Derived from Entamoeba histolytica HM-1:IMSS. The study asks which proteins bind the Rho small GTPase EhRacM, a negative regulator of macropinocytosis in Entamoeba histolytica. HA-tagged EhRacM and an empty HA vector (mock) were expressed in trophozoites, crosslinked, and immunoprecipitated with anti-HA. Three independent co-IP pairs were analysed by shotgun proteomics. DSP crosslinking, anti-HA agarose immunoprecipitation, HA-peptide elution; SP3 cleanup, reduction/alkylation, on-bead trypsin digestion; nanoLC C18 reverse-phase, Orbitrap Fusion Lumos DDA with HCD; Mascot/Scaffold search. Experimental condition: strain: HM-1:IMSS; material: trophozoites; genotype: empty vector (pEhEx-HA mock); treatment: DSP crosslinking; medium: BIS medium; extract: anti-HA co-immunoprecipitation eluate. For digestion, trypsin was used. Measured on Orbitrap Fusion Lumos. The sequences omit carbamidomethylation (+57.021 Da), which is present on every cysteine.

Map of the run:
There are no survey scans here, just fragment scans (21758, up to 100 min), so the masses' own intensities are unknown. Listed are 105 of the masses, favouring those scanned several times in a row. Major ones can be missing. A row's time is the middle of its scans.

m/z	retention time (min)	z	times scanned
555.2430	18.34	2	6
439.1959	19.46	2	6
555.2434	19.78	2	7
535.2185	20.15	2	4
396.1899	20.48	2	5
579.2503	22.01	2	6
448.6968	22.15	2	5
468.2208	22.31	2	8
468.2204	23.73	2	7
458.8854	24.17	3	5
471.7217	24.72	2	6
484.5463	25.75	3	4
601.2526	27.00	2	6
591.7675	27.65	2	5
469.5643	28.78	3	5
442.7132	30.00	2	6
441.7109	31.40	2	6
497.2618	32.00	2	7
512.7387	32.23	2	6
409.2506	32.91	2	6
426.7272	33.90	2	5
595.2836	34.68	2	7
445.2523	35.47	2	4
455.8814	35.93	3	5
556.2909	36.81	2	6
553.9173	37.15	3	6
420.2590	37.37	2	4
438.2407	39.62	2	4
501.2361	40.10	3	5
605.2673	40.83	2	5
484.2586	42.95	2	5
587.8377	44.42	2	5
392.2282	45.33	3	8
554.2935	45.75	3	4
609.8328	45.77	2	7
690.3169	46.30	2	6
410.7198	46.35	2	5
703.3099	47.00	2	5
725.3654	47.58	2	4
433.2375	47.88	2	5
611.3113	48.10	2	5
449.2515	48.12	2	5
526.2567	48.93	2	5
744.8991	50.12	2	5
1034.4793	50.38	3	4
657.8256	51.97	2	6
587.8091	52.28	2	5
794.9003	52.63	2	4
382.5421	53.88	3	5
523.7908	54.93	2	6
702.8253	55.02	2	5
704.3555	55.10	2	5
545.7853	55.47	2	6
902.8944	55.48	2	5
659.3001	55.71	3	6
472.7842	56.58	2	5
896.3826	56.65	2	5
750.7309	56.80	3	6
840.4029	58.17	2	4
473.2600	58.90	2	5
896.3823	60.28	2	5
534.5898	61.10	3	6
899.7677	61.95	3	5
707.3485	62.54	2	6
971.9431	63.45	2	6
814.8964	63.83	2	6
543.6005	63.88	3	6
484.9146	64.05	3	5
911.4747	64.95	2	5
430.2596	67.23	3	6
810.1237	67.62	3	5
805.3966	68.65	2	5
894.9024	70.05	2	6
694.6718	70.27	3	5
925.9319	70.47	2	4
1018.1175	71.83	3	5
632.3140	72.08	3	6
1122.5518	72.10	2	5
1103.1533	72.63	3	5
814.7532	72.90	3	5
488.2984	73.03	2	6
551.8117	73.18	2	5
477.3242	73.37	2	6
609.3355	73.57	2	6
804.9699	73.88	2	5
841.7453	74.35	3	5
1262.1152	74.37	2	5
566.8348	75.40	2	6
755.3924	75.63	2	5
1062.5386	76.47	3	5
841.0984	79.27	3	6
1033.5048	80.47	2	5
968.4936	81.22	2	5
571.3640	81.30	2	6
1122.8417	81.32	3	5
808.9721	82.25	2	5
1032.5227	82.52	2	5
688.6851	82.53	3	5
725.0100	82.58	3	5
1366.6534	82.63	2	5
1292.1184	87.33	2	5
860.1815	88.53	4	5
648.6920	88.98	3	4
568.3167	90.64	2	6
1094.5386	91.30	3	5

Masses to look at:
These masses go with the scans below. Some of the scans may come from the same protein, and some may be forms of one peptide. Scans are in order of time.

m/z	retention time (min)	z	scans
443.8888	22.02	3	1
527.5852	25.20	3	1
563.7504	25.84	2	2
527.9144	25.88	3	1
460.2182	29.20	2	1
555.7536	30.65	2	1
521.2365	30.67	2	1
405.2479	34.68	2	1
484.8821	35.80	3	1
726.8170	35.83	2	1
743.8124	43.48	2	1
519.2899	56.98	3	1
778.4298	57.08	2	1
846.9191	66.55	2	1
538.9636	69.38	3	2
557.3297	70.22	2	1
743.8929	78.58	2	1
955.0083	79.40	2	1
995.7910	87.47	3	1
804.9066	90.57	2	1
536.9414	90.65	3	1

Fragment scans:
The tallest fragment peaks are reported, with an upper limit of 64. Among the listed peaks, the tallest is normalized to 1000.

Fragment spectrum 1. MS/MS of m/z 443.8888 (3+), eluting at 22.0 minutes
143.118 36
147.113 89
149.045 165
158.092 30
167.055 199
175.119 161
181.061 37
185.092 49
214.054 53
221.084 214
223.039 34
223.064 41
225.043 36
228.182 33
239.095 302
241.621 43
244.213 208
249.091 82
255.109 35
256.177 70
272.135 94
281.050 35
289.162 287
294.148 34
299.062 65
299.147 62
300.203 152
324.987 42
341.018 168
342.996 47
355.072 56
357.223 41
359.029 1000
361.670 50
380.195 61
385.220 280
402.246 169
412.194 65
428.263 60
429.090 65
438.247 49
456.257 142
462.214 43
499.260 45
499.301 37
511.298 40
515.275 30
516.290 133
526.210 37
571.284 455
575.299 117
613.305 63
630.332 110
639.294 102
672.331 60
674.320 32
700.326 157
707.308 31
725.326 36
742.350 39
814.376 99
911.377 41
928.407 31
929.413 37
Labelled peaks:
m/z 175.119: y1
m/z 289.162: y2
m/z 402.246: y3
m/z 516.290: y4
m/z 630.332: y5
m/z 380.195: y6++
m/z 256.177: b2
m/z 385.220: b3
m/z 456.257: b4
m/z 571.284: b5
m/z 700.326: b6
m/z 814.376: b7
m/z 928.407: b8
m/z 158.092: y1-NH3
m/z 272.135: y2-NH3
m/z 499.260: y4-NH3
m/z 613.305: y5-NH3
m/z 742.350: y6-NH3
m/z 438.247: b4-H2O
m/z 228.182: a2
m/z 357.223: a3
m/z 428.263: a4
m/z 672.331: a6
Putative peptide: RVEADENNINR - near certain, 99%

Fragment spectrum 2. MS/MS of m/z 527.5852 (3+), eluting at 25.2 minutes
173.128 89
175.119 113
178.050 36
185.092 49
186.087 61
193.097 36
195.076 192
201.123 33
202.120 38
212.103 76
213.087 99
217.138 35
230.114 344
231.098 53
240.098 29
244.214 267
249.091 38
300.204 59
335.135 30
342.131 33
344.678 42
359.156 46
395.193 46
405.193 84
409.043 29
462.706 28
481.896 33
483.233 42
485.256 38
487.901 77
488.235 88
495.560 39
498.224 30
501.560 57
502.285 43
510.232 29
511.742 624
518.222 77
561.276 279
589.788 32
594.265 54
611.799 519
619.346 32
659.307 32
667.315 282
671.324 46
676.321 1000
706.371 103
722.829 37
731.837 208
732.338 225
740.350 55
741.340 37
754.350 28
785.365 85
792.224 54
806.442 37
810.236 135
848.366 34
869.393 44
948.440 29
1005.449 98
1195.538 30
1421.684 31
Labelled peaks:
m/z 175.119: y1
m/z 502.285: y4
m/z 344.678: y6++
m/z 483.233: y8++
m/z 511.742: y9++
m/z 561.276: y10++
m/z 611.799: y11++
m/z 676.321: y12++
m/z 740.350: y13++
m/z 230.114: b2
m/z 359.156: b3
m/z 485.256: y4-NH3
m/z 671.324: y6-NH3
m/z 785.365: y7-NH3
m/z 1005.449: y9-NH3
m/z 667.315: y12-H2O++
m/z 731.837: y13-NH3++
m/z 212.103: b2-H2O
m/z 213.087: b2-NH3
m/z 342.131: b3-NH3
m/z 202.120: a2
m/z 173.128: int. TV-CO
m/z 201.123: int. TV
m/z 231.098: int. ET
m/z 335.135: int. GYN
m/z 732.338: y13-NH3++ iso1
Putative peptide: TQETVGYNGEGNRR - near certain, 99%

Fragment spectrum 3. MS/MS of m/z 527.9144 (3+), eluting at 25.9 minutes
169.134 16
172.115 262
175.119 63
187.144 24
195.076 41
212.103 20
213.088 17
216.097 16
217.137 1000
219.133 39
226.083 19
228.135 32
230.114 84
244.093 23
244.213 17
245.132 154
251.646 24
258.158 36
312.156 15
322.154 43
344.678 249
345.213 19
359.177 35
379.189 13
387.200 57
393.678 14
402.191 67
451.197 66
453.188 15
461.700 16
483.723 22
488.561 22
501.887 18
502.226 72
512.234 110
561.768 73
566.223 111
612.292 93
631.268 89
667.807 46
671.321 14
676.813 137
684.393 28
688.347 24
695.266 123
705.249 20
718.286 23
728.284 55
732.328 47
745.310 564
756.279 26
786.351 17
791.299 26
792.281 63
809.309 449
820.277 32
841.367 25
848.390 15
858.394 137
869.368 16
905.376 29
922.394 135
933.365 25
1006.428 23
Compared with scan 2, the neutral mass is about 0.99 Da heavier. Recurring here: scan 2's b2, y1 and y6++. Shifted by that mass, divided by the ion's charge: that scan's y8++ to 483.723, y9++ to 512.234, y10++ to 561.768, y11++ to 612.292, y12++ to 676.813.
Labelled peaks:
m/z 175.119: y1
m/z 251.646: y4++
m/z 688.347: y6
m/z 344.678: y6++
m/z 402.191: y7++
m/z 483.723: y8++
m/z 512.234: y9++
m/z 561.768: y10++
m/z 612.292: y11++
m/z 676.813: y12++
m/z 230.114: b2
m/z 671.321: y6-NH3
m/z 786.351: y7-NH3
m/z 393.678: y7-NH3++
m/z 1006.428: y9-NH3
m/z 667.807: y12-H2O++
m/z 732.328: y13-NH3++
m/z 212.103: b2-H2O
m/z 213.088: b2-NH3
m/z 226.083: int. GEG-H2O
m/z 244.093: int. GEG
Putative peptide: TQETVGYN[Deamidated]GEGNRR - near certain, 99%

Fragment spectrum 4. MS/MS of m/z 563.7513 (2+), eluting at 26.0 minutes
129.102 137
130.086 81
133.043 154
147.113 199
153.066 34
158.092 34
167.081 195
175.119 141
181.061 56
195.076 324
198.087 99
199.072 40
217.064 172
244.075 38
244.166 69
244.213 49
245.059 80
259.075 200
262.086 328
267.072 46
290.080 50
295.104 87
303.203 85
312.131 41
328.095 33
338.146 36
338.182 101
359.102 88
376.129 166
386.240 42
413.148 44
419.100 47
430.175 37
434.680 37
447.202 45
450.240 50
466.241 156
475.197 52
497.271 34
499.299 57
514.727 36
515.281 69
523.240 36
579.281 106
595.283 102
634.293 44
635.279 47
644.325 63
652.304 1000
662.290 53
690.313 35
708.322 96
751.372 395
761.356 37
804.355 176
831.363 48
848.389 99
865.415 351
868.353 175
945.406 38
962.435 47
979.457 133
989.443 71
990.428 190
Labelled peaks:
m/z 175.119: y1
m/z 338.182: y2
m/z 466.241: y3
m/z 595.283: y4
m/z 652.304: y5
m/z 751.372: y6
m/z 865.415: y7
m/z 979.457: y8
m/z 262.086: b2
m/z 376.129: b3
m/z 475.197: b4
m/z 158.092: y1-NH3
m/z 634.293: y5-H2O
m/z 635.279: y5-NH3
m/z 848.389: y7-NH3
m/z 962.435: y8-NH3
m/z 198.087: b2-CH4SO
m/z 244.075: b2-H2O
m/z 245.059: b2-NH3
m/z 312.131: b3-CH4SO
m/z 359.102: b3-NH3
m/z 447.202: a4
Putative peptide: M[Oxidation]NNVGEQYR - near certain, 99%

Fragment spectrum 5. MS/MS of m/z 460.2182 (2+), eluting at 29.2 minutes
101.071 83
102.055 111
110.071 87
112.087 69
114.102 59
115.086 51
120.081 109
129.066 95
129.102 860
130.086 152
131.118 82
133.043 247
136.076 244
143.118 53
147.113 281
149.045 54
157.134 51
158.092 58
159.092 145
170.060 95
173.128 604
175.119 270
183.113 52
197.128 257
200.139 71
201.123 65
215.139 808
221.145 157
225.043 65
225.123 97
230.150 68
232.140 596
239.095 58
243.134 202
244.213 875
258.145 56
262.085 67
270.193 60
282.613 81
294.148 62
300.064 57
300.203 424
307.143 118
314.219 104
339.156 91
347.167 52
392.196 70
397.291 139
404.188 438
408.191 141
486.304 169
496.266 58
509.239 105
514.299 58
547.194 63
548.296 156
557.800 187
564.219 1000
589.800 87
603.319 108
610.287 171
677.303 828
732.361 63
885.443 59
Labelled peaks:
m/z 175.119: y1
m/z 232.140: y2
m/z 347.167: y3
m/z 404.188: y4
m/z 564.219: y5
m/z 282.613: y5++
m/z 677.303: y6
m/z 339.156: y6++
m/z 243.134: b2
m/z 158.092: y1-NH3
m/z 547.194: y5-NH3
m/z 225.123: b2-H2O
m/z 102.055: a1
m/z 215.139: a2
m/z 112.087: imm R-NH3
m/z 133.043: imm C(cam)
Putative peptide: EIICGDGR - near certain, 99%

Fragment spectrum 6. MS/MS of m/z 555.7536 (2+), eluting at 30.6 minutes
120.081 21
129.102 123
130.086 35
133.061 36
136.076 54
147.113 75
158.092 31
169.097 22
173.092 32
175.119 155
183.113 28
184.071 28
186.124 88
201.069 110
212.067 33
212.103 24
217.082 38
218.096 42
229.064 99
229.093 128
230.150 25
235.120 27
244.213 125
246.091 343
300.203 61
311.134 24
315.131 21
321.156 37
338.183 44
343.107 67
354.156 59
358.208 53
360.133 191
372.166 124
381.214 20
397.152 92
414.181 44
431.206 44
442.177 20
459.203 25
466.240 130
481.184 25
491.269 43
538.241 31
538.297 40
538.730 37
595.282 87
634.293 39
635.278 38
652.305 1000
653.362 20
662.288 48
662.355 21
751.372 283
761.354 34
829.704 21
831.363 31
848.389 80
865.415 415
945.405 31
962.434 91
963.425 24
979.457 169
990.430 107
Compared with scan 4, the neutral mass is about 16.00 Da lighter. Shared peaks include that scan's y1, y2, y3, y4, y5, y6, y7 and y8. Shifted by that mass: scan 4's b2 to 246.091, b3 to 360.133, b4 to 459.203.
Labelled peaks:
m/z 175.119: y1
m/z 338.183: y2
m/z 466.240: y3
m/z 595.282: y4
m/z 652.305: y5
m/z 751.372: y6
m/z 865.415: y7
m/z 979.457: y8
m/z 246.091: b2
m/z 360.133: b3
m/z 459.203: b4
m/z 158.092: y1-NH3
m/z 321.156: y2-NH3
m/z 634.293: y5-H2O
m/z 635.278: y5-NH3
m/z 848.389: y7-NH3
m/z 962.434: y8-NH3
m/z 229.064: b2-NH3
m/z 343.107: b3-NH3
m/z 442.177: b4-NH3
m/z 218.096: a2
m/z 431.206: a4
m/z 229.093: int. NN
m/z 315.131: int. GEQ
m/z 136.076: imm Y
Putative peptide: MNNVGEQYR - near certain, 99%

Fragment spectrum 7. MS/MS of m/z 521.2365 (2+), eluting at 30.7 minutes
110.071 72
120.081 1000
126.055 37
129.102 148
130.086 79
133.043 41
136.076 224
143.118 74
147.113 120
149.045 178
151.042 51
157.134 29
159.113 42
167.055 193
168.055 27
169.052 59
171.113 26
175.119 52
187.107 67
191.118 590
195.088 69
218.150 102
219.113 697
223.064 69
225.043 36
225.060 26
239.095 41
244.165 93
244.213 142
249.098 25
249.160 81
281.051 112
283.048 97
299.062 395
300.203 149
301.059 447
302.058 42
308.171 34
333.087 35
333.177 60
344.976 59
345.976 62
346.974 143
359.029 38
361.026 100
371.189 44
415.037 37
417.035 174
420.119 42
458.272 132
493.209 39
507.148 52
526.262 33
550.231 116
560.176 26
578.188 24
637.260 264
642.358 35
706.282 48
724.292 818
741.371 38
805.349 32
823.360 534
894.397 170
Labelled peaks:
m/z 147.113: y1
m/z 218.150: y2
m/z 333.177: y3
m/z 493.209: y4
m/z 550.231: y5
m/z 637.260: y6
m/z 724.292: y7
m/z 823.360: y8
m/z 894.397: y9
m/z 219.113: b2
m/z 129.102: y1-H2O
m/z 130.086: y1-NH3
m/z 706.282: y7-H2O
m/z 805.349: y8-H2O
m/z 191.118: a2
m/z 143.118: int. AV-CO
m/z 159.113: int. VS-CO
m/z 171.113: int. AV
m/z 187.107: int. VS
m/z 333.087: int. GCD
m/z 420.119: int. SGCD
m/z 120.081: imm F
m/z 133.043: imm C(cam)
Putative peptide: FAVSSGCDAK - near certain, 99%

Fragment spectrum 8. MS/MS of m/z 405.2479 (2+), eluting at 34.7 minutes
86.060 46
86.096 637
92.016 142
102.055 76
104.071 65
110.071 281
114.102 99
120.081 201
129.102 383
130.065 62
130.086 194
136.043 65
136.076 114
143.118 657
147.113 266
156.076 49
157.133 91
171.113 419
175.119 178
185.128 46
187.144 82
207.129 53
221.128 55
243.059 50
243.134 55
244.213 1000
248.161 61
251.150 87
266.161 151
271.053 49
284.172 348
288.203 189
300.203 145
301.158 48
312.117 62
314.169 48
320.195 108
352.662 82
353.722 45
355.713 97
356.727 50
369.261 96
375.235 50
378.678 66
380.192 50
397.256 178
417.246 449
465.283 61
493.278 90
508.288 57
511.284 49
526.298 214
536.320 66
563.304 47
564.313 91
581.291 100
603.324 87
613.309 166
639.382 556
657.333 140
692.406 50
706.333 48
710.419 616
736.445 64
Labelled peaks:
m/z 147.113: y1
m/z 284.172: y2
m/z 397.256: y3
m/z 526.298: y4
m/z 639.382: y5
m/z 320.195: y5++
m/z 171.113: b2
m/z 129.102: y1-H2O
m/z 130.086: y1-NH3
m/z 266.161: y2-H2O
m/z 508.288: y4-H2O
m/z 143.118: a2
m/z 380.192: int. ELH
m/z 493.278: int. IELH
m/z 86.096: imm L/I
m/z 102.055: imm E
m/z 110.071: imm H
Putative peptide: LGIELHK - very likely, 85%; else IGLELHK - long shot, 15%
Leucine and isoleucine cannot be told apart here.

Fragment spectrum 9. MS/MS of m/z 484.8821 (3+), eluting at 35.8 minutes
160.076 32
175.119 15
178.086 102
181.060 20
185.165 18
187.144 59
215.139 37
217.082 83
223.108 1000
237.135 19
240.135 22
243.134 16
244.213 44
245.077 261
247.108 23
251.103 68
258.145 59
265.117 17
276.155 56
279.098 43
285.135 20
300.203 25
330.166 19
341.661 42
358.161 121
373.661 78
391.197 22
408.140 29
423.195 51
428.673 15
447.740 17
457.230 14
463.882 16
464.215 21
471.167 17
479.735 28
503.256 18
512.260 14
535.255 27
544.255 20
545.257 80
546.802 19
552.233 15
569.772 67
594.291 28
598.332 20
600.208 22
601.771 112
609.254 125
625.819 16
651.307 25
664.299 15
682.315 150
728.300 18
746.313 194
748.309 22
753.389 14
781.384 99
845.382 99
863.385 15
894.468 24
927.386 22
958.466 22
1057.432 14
Labelled peaks:
m/z 276.155: y2
m/z 552.233: y4
m/z 609.254: y5
m/z 746.313: y6
m/z 373.661: y6++
m/z 845.382: y7
m/z 423.195: y7++
m/z 958.466: y8
m/z 479.735: y8++
m/z 544.255: y9++
m/z 601.771: y10++
m/z 251.103: b2
m/z 258.145: y2-H2O
m/z 545.257: y5-CH4SO
m/z 682.315: y6-CH4SO
m/z 728.300: y6-H2O
m/z 341.661: y6-CH4SO++
m/z 781.384: y7-CH4SO
m/z 391.197: y7-CH4SO++
m/z 894.468: y8-CH4SO
m/z 447.740: y8-CH4SO++
m/z 512.260: y9-CH4SO++
m/z 535.255: y9-H2O++
m/z 569.772: y10-CH4SO++
m/z 223.108: a2
m/z 215.139: int. EI-CO
m/z 217.082: int. DE-CO
m/z 237.135: int. VH
m/z 243.134: int. EI
m/z 245.077: int. DE
m/z 279.098: int. YD
m/z 358.161: int. DEI
m/z 408.140: int. YDE
m/z 457.230: int. DEIV
m/z 471.167: int. HGM[Oxidation]E
Putative peptide: SYDEIVHGM[Oxidation]EEK - near certain, 99%

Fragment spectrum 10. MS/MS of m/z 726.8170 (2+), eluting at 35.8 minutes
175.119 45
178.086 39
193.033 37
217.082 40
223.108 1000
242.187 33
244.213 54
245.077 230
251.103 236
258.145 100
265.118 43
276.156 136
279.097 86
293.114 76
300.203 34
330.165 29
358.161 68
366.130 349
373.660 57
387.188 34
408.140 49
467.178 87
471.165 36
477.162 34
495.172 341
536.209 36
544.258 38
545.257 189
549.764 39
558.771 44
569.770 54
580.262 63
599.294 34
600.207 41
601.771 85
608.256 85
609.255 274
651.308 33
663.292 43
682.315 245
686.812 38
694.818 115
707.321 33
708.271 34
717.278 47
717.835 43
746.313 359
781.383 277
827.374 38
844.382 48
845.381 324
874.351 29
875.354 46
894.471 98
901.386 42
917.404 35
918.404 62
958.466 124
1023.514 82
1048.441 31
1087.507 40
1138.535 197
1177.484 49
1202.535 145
The same neutral mass as scan 9, at another charge and at about the same time. Shared peaks include scan 9's y2, y5, y6, y6++, y7, y8, y9++ and y10++.
Labelled peaks:
m/z 276.156: y2
m/z 609.255: y5
m/z 746.313: y6
m/z 373.660: y6++
m/z 845.381: y7
m/z 958.466: y8
m/z 1087.507: y9
m/z 544.258: y9++
m/z 1202.535: y10
m/z 601.771: y10++
m/z 251.103: b2
m/z 366.130: b3
m/z 495.172: b4
m/z 608.256: b5
m/z 707.321: b6
m/z 844.382: b7
m/z 1048.441: b9
m/z 1177.484: b10
m/z 258.145: y2-H2O
m/z 387.188: y3-H2O
m/z 545.257: y5-CH4SO
m/z 682.315: y6-CH4SO
m/z 781.383: y7-CH4SO
m/z 827.374: y7-H2O
m/z 894.471: y8-CH4SO
m/z 1023.514: y9-CH4SO
m/z 1138.535: y10-CH4SO
m/z 569.770: y10-CH4SO++
m/z 477.162: b4-H2O
m/z 223.108: a2
m/z 467.178: a4
m/z 580.262: a5
m/z 694.818: prec-CH4SO++
m/z 217.082: int. DE-CO
m/z 245.077: int. DE
m/z 279.097: int. YD
m/z 358.161: int. DEI
m/z 408.140: int. YDE
m/z 471.165: int. HGM[Oxidation]E
Putative peptide: SYDEIVHGM[Oxidation]EEK - near certain, 99%

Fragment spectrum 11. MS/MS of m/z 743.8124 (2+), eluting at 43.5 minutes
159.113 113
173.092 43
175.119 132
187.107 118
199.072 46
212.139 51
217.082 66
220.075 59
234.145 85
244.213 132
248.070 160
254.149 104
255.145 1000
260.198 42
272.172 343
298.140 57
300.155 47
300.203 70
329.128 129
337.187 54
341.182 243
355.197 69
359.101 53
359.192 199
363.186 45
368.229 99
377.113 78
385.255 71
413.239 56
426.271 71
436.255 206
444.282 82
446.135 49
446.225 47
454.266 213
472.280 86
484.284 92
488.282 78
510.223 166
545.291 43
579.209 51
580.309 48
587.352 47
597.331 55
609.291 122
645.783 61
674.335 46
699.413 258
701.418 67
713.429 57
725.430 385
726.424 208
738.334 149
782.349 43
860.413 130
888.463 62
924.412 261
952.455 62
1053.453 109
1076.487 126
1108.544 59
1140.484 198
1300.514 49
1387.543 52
Labelled peaks:
m/z 234.145: y2
m/z 363.186: y3
m/z 510.223: y4
m/z 609.291: y5
m/z 738.334: y6
m/z 924.412: y7
m/z 1053.453: y8
m/z 1140.484: y9
m/z 1300.514: y10
m/z 1387.543: y11
m/z 187.107: b2
m/z 446.225: y4-CH4SO
m/z 545.291: y5-CH4SO
m/z 674.335: y6-CH4SO
m/z 860.413: y7-CH4SO
m/z 1076.487: y9-CH4SO
m/z 329.128: b3-H2O
m/z 159.113: a2
m/z 359.101: int. CSE-H2O
m/z 377.113: int. CSE
Putative peptide: VSCSEWEVM[Oxidation]ESK - near certain, 99%

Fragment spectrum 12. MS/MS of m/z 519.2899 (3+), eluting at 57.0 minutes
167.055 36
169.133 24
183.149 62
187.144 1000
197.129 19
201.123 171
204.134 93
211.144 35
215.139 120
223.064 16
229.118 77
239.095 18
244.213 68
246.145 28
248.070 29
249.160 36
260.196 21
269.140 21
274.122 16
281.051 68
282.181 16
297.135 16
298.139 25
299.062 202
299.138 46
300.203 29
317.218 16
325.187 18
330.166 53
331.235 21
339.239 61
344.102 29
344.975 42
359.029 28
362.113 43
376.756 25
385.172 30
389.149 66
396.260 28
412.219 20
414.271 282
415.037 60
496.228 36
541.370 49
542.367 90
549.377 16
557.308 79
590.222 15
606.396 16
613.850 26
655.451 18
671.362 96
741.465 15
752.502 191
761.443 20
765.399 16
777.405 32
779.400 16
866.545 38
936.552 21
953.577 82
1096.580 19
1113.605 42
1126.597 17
Labelled peaks:
m/z 204.134: y2
m/z 317.218: y3
m/z 414.271: y4
m/z 542.367: y5
m/z 655.451: y6
m/z 752.502: y7
m/z 376.756: y7++
m/z 866.545: y8
m/z 953.577: y9
m/z 1113.605: y10
m/z 557.308: y10++
m/z 613.850: y11++
m/z 671.362: y12++
m/z 215.139: b2
m/z 330.166: b3
m/z 396.260: y4-H2O
m/z 936.552: y9-NH3
m/z 1096.580: y10-NH3
m/z 197.129: b2-H2O
m/z 187.144: a2
m/z 183.149: int. PI-CO
m/z 201.123: int. ID-CO
m/z 211.144: int. PI
m/z 229.118: int. ID
m/z 248.070: int. CS
m/z 274.122: int. LC
m/z 325.187: int. NPI
m/z 339.239: int. PIK
m/z 344.102: int. CSN-H2O
m/z 362.113: int. CSN
m/z 389.149: int. DLC
m/z 412.219: int. SNPI
m/z 549.377: int. PIKPL
m/z 606.396: int. PIKPLG
Putative peptide: TIDLCSNPIKPLGK - near certain, 99%

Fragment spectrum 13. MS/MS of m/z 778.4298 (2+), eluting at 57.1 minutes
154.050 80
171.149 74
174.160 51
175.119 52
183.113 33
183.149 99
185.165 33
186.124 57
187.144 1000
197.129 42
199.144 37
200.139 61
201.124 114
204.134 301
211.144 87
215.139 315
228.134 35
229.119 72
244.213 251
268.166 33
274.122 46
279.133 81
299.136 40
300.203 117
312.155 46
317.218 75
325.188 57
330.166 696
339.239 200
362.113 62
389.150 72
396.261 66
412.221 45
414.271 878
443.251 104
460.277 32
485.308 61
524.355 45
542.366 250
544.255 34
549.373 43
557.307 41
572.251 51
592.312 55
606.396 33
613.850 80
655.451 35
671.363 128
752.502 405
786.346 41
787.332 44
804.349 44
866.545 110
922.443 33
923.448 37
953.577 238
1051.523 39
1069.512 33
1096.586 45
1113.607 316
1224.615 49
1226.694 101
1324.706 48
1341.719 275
The same neutral mass as scan 12, at another charge and at about the same time. Shared peaks include scan 12's y6, y7, y8, y9, y10, y10++, y11++ and y12++.
Labelled peaks:
m/z 204.134: y2
m/z 317.218: y3
m/z 414.271: y4
m/z 542.366: y5
m/z 655.451: y6
m/z 752.502: y7
m/z 866.545: y8
m/z 953.577: y9
m/z 1113.607: y10
m/z 557.307: y10++
m/z 1226.694: y11
m/z 613.850: y11++
m/z 1341.719: y12
m/z 671.363: y12++
m/z 215.139: b2
m/z 330.166: b3
m/z 443.251: b4
m/z 804.349: b7
m/z 186.124: y2-H2O
m/z 396.261: y4-H2O
m/z 1096.586: y10-NH3
m/z 197.129: b2-H2O
m/z 312.155: b3-H2O
m/z 786.346: b7-H2O
m/z 787.332: b7-NH3
m/z 187.144: a2
m/z 183.149: int. PI-CO
m/z 201.124: int. ID-CO
m/z 211.144: int. PI
m/z 229.119: int. ID
m/z 268.166: int. PLG
m/z 274.122: int. LC
m/z 299.136: int. SNP
m/z 325.188: int. NPI
m/z 339.239: int. PIK
m/z 362.113: int. CSN
m/z 389.150: int. DLC
m/z 412.221: int. SNPI
m/z 549.373: int. PIKPL
m/z 606.396: int. PIKPLG
Putative peptide: TIDLCSNPIKPLGK - near certain, 99%

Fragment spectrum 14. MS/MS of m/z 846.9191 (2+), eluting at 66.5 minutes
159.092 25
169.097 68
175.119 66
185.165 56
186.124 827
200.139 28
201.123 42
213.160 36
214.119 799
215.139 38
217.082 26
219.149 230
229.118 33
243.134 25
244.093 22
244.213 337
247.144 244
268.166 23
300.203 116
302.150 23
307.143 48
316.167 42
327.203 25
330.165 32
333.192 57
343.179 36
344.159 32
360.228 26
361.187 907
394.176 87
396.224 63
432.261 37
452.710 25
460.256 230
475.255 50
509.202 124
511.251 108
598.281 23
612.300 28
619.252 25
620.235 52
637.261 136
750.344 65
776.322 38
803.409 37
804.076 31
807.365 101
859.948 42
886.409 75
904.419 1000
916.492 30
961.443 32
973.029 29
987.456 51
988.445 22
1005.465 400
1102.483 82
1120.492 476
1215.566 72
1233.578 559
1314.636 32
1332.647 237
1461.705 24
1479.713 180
Labelled peaks:
m/z 307.143: y2
m/z 394.176: y3
m/z 509.202: y4
m/z 637.261: y5
m/z 750.344: y6
m/z 807.365: y7
m/z 904.419: y8
m/z 452.710: y8++
m/z 1005.465: y9
m/z 1120.492: y10
m/z 1233.578: y11
m/z 1332.647: y12
m/z 1479.713: y13
m/z 214.119: b2
m/z 361.187: b3
m/z 460.256: b4
m/z 619.252: y5-H2O
m/z 620.235: y5-NH3
m/z 886.409: y8-H2O
m/z 987.456: y9-H2O
m/z 988.445: y9-NH3
m/z 1102.483: y10-H2O
m/z 1215.566: y11-H2O
m/z 1314.636: y12-H2O
m/z 1461.705: y13-H2O
m/z 343.179: b3-H2O
m/z 344.159: b3-NH3
m/z 186.124: a2
m/z 333.192: a3
m/z 432.261: a4
m/z 185.165: int. VI-CO
m/z 201.123: int. ID-CO
m/z 213.160: int. VI
m/z 217.082: int. DT
m/z 219.149: int. VF-CO
m/z 229.118: int. ID
m/z 244.093: int. QD
m/z 247.144: int. VF
m/z 268.166: int. PGL
m/z 330.165: int. IDT
m/z 360.228: int. FVI
m/z 396.224: int. PGLQ
m/z 475.255: int. FVID
m/z 511.251: int. PGLQD
m/z 598.281: int. PGLQDS
Putative peptide: NVFVIDTPGLQDSCK - near certain, 99%

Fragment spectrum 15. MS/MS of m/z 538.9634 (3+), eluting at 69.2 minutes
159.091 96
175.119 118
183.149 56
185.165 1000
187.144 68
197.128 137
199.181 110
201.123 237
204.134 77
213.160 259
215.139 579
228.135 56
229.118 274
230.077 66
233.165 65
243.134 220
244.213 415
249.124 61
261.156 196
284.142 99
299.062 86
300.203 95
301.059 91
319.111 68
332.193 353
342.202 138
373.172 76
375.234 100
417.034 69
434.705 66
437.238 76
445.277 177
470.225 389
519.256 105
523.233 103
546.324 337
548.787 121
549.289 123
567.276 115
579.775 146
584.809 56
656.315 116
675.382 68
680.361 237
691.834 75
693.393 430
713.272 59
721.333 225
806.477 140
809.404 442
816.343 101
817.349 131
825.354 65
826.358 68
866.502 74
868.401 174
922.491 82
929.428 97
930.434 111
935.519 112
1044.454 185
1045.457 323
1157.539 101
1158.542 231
Labelled peaks:
m/z 204.134: y2
m/z 261.156: y3
m/z 332.193: y4
m/z 445.277: y5
m/z 546.324: y6
m/z 693.393: y7
m/z 806.477: y8
m/z 935.519: y9
m/z 373.172: b3
m/z 470.225: b4
m/z 567.276: b5
m/z 284.142: b5++
m/z 680.361: b6
m/z 809.404: b7
m/z 922.491: b8
m/z 675.382: y7-H2O
m/z 437.238: int. EPPI
Putative peptide: KDEPPIEIFTIAGGK - near certain, 99%
Probable second peptide in the scan: LVEIIDLCHGEWK [z=3] - b2 213.160, b3 342.202, y4 519.256, y5 656.315, y6 816.343, y7 929.428, y8 1044.454, y9 1157.539

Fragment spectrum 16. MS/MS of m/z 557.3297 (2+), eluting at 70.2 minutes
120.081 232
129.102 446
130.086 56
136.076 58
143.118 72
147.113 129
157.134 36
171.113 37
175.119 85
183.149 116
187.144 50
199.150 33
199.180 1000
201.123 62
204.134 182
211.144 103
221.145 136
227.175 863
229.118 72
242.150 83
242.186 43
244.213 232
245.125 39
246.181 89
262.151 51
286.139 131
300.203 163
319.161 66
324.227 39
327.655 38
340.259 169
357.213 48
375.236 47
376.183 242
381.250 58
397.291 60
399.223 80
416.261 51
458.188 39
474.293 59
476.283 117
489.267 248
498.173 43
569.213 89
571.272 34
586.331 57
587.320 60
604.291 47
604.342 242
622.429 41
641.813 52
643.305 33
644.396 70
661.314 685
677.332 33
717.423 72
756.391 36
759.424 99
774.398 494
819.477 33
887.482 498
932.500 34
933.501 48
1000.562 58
Labelled peaks:
m/z 147.113: y1
m/z 204.134: y2
m/z 319.161: y3
m/z 376.183: y4
m/z 489.267: y5
m/z 604.291: y6
m/z 661.314: y7
m/z 774.398: y8
m/z 887.482: y9
m/z 1000.562: y10
m/z 227.175: b2
m/z 340.259: b3
m/z 129.102: y1-H2O
m/z 130.086: y1-NH3
m/z 643.305: y7-H2O
m/z 756.391: y8-H2O
m/z 199.180: a2
m/z 143.118: int. IG-CO
m/z 171.113: int. IG
m/z 201.123: int. DI-CO
m/z 229.118: int. DI
m/z 286.139: int. IGD
m/z 399.223: int. LIGD
Putative peptide: LLLIGDIGDGK - near certain, 99%
Probable second peptide in the scan: KIPIIGINTLQTISR [z=3] - y1 175.119, b2 242.186, y2 262.151, y3 375.236, y4 476.283, y5 604.342, b6 622.429, y6 717.423

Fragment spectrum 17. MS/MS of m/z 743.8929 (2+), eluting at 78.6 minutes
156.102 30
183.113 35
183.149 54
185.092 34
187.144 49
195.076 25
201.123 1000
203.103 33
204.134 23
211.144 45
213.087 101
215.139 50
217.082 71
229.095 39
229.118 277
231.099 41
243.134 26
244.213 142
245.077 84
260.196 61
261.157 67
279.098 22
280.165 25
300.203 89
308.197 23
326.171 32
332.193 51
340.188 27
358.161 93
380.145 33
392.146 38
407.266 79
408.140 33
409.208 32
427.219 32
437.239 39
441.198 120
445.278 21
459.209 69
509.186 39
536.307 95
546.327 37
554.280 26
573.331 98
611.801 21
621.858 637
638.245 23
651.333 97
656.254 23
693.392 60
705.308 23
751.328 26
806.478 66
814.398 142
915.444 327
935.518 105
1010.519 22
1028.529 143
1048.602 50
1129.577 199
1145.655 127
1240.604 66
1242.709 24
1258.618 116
Relative to scan 15, this peptide measures about 128.10 Da lighter. Recurring here: that scan's y2, y3, y4, y5, y6, y7, y8 and y9. Moved by the same mass: that scan's b3 to 245.077 (b2 here).
Labelled peaks:
m/z 204.134: y2
m/z 261.157: y3
m/z 332.193: y4
m/z 445.278: y5
m/z 546.327: y6
m/z 693.392: y7
m/z 806.478: y8
m/z 935.518: y9
m/z 1048.602: y10
m/z 1145.655: y11
m/z 573.331: y11++
m/z 1242.709: y12
m/z 621.858: y12++
m/z 245.077: b2
m/z 217.082: a2
m/z 308.197: int. PPI
m/z 340.188: int. PIE
m/z 437.239: int. EPPI
Putative peptide: DEPPIEIFTIAGGK - near certain, 99%
Probable second peptide in the scan: DIETLTYDEFLK [z=2] - b2 229.118, y2 260.196, b3 358.161, y3 407.266, b4 459.209, y4 536.307, y5 651.333, y6 814.398, y7 915.444, y8 1028.529, y9 1129.577, y10 1258.618

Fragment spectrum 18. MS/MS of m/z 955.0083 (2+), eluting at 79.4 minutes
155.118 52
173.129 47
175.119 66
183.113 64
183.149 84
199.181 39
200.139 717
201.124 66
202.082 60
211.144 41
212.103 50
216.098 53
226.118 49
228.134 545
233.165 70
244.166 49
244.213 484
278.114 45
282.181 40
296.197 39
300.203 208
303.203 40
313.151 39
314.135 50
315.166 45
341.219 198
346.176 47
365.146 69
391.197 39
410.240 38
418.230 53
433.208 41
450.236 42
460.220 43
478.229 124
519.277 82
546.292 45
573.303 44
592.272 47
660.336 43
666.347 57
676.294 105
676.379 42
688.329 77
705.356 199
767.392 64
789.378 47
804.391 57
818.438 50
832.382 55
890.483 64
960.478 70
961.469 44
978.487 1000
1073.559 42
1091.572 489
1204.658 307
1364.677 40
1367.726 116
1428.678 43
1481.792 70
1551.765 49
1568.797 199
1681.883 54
Labelled peaks:
m/z 303.203: y3
m/z 418.230: y4
m/z 519.277: y5
m/z 666.347: y6
m/z 767.392: y7
m/z 978.487: y9
m/z 1091.572: y10
m/z 546.292: y10++
m/z 1204.658: y11
m/z 1367.726: y12
m/z 1568.797: y14
m/z 1681.883: y15
m/z 228.134: b2
m/z 341.219: b3
m/z 705.356: b6
m/z 818.438: b7
m/z 960.478: y9-H2O
m/z 961.469: y9-NH3
m/z 1073.559: y10-H2O
m/z 1551.765: y14-NH3
m/z 410.240: b4-H2O
m/z 688.329: b6-NH3
m/z 200.139: a2
m/z 173.129: int. IS-CO
m/z 183.113: int. IS-H2O
m/z 183.149: int. LP-CO
m/z 201.124: int. IS
m/z 202.082: int. SN
m/z 211.144: int. LP
m/z 212.103: int. PN
m/z 216.098: int. NT
m/z 278.114: int. NY
m/z 313.151: int. PNT
m/z 315.166: int. ISN
m/z 365.146: int. SNY
m/z 391.197: int. NYI
m/z 460.220: int. PNTF
m/z 478.229: int. ISNY
m/z 676.294: int. PNTFTD
Putative peptide: NIISNYILPNTFTDGVK - near certain, 99%

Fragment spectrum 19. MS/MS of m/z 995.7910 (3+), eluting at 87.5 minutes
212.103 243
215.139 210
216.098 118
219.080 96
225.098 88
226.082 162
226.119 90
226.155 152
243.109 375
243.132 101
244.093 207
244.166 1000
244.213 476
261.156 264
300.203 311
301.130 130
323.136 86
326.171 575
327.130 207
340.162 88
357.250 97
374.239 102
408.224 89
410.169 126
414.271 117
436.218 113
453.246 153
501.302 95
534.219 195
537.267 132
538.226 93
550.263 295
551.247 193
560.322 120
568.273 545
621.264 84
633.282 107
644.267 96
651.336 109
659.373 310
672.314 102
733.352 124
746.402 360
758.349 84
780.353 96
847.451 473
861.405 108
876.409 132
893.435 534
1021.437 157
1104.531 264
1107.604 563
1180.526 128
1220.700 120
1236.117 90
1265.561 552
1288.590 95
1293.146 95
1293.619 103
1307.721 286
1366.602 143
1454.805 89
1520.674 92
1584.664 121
Labelled peaks:
m/z 261.156: y2
m/z 374.239: y3
m/z 560.322: y4
m/z 861.405: y7
m/z 1021.437: y8
m/z 1265.561: y10
m/z 633.282: y10++
m/z 1366.602: y11
m/z 1584.664: y13
m/z 243.132: b2
m/z 1288.590: b11
m/z 1520.674: y13-CH4SO
m/z 672.314: b5-H2O
m/z 215.139: a2
Putative peptide: ELWNFDIQGNAIAM[Oxidation]TPFCDGEWLNK - very likely, 90%

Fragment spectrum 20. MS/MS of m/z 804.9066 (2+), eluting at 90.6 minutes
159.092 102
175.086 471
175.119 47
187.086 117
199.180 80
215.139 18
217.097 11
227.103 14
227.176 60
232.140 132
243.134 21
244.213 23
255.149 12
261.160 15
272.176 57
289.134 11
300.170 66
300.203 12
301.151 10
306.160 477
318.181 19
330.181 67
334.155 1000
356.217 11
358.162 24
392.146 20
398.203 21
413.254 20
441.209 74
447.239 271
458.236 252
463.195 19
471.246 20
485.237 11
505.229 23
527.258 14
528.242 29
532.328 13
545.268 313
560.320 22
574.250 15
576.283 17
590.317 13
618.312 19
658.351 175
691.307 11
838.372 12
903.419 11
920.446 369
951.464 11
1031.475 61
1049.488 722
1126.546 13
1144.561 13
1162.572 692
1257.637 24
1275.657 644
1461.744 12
Labelled peaks:
m/z 175.119: y1
m/z 232.140: y2
m/z 458.236: y4
m/z 545.268: y5
m/z 658.351: y6
m/z 920.446: y8
m/z 1049.488: y9
m/z 1162.572: y10
m/z 1275.657: y11
m/z 1461.744: y12
m/z 334.155: b2
m/z 447.239: b3
m/z 560.320: b4
m/z 951.464: b7
m/z 441.209: y4-NH3
m/z 527.258: y5-H2O
m/z 528.242: y5-NH3
m/z 903.419: y8-NH3
m/z 1031.475: y9-H2O
m/z 1144.561: y10-H2O
m/z 1257.637: y11-H2O
m/z 306.160: a2
m/z 532.328: a4
m/z 199.180: int. LI-CO
m/z 215.139: int. IE-CO
m/z 227.103: int. PE
m/z 227.176: int. LI
m/z 243.134: int. IE
m/z 261.160: int. FL
m/z 272.176: int. WL-CO
m/z 300.170: int. WL
m/z 356.217: int. LIE
m/z 358.162: int. IED
m/z 392.146: int. EDF
m/z 413.254: int. WLI
m/z 471.246: int. LIED
m/z 505.229: int. IEDF
m/z 159.092: imm W
Putative peptide: FWLIEDFLSPEGR - near certain, 99%

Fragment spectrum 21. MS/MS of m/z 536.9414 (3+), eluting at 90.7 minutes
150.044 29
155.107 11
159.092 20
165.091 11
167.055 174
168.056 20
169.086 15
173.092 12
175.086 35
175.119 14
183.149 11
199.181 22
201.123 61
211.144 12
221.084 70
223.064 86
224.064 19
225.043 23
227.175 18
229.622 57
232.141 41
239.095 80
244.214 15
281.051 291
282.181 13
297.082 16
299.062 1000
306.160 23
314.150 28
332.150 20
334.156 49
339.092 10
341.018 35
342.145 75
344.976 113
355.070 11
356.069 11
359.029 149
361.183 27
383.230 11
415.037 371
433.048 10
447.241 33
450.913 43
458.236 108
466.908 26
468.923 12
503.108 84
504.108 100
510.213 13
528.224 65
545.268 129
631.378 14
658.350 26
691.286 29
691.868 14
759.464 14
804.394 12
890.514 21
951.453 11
Same neutral mass as scan 20, at another charge and at about the same time. Shared peaks include that scan's b2, b3, b7, y1, y2, y4, y5 and y6.
Labelled peaks:
m/z 175.119: y1
m/z 232.141: y2
m/z 361.183: y3
m/z 458.236: y4
m/z 229.622: y4++
m/z 545.268: y5
m/z 658.350: y6
m/z 334.156: b2
m/z 447.241: b3
m/z 804.394: b6
m/z 951.453: b7
m/z 306.160: a2
m/z 159.092: imm W
Putative peptide: FWLIEDFLSPEGR - very likely, 90%

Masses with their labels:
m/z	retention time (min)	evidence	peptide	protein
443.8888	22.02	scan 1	RVEADENNINR	AIG1 family protein (B1N537)
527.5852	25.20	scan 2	TQETVGYNGEGNRR	AIG1 family protein (B1N537)
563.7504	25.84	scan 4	M[Oxidation]NNVGEQYR	UDP-glucose:glycoprotein glucosyltransferase, putative (C4M0W6)
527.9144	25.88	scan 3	TQETVGYN[Deamidated]GEGNRR	AIG1 family protein (B1N537)
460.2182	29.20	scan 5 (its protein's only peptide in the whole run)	EIICGDGR	Protein tyrosine kinase domain-containing protein (C4M0B9) (rests on one peptide)
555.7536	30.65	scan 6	MNNVGEQYR	UDP-glucose:glycoprotein glucosyltransferase, putative (C4M0W6)
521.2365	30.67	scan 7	FAVSSGCDAK	AIG1 family protein (B1N537)
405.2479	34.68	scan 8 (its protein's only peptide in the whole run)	LGIELHK	DDE-1 domain-containing protein (C4LXY6) (rests on one peptide)
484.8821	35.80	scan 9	SYDEIVHGM[Oxidation]EEK	UDP-glucose:glycoprotein glucosyltransferase, putative (C4M0W6)
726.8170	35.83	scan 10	SYDEIVHGM[Oxidation]EEK	UDP-glucose:glycoprotein glucosyltransferase, putative (C4M0W6)
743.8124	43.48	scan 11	VSCSEWEVM[Oxidation]ESK	AIG1 family protein (B1N537)
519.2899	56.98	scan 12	TIDLCSNPIKPLGK	UDP-glucose:glycoprotein glucosyltransferase, putative (C4M0W6)
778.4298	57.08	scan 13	TIDLCSNPIKPLGK	UDP-glucose:glycoprotein glucosyltransferase, putative (C4M0W6)
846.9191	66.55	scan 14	NVFVIDTPGLQDSCK	AIG1 family protein (B1N537)
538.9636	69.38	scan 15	KDEPPIEIFTIAGGK	UDP-glucose:glycoprotein glucosyltransferase, putative (C4M0W6)
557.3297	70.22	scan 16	LLLIGDIGDGK	AIG1 family protein (B1N537)
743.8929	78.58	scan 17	DEPPIEIFTIAGGK	UDP-glucose:glycoprotein glucosyltransferase, putative (C4M0W6)
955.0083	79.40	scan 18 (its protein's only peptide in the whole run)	NIISNYILPNTFTDGVK	Uncharacterized protein (C4LVW2) (rests on one peptide)
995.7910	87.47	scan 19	ELWNFDIQGNAIAM[Oxidation]TPFCDGEWLNK	UDP-glucose:glycoprotein glucosyltransferase, putative (C4M0W6)
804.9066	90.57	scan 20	FWLIEDFLSPEGR	UDP-glucose:glycoprotein glucosyltransferase, putative (C4M0W6)
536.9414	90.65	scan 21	FWLIEDFLSPEGR	UDP-glucose:glycoprotein glucosyltransferase, putative (C4M0W6)

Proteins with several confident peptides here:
- Scans 1, 2, 3, 7, 11, 14 and 16: 6 peptides of AIG1 family protein (EHI_176700, B1N537). These scans cover residues 11-21, 34-72, 238-248 and 267-278 of its 298 residues.
- Scans 4, 6, 9, 10, 12, 13, 15, 17, 19, 20 and 21: 7 peptides of UDP-glucose:glycoprotein glucosyltransferase, putative (EHI_015280, C4M0W6). These scans cover residues 996-1010, 1033-1045, 1114-1138, 1175-1183, 1237-1250 and 1263-1274 of its 1281 residues.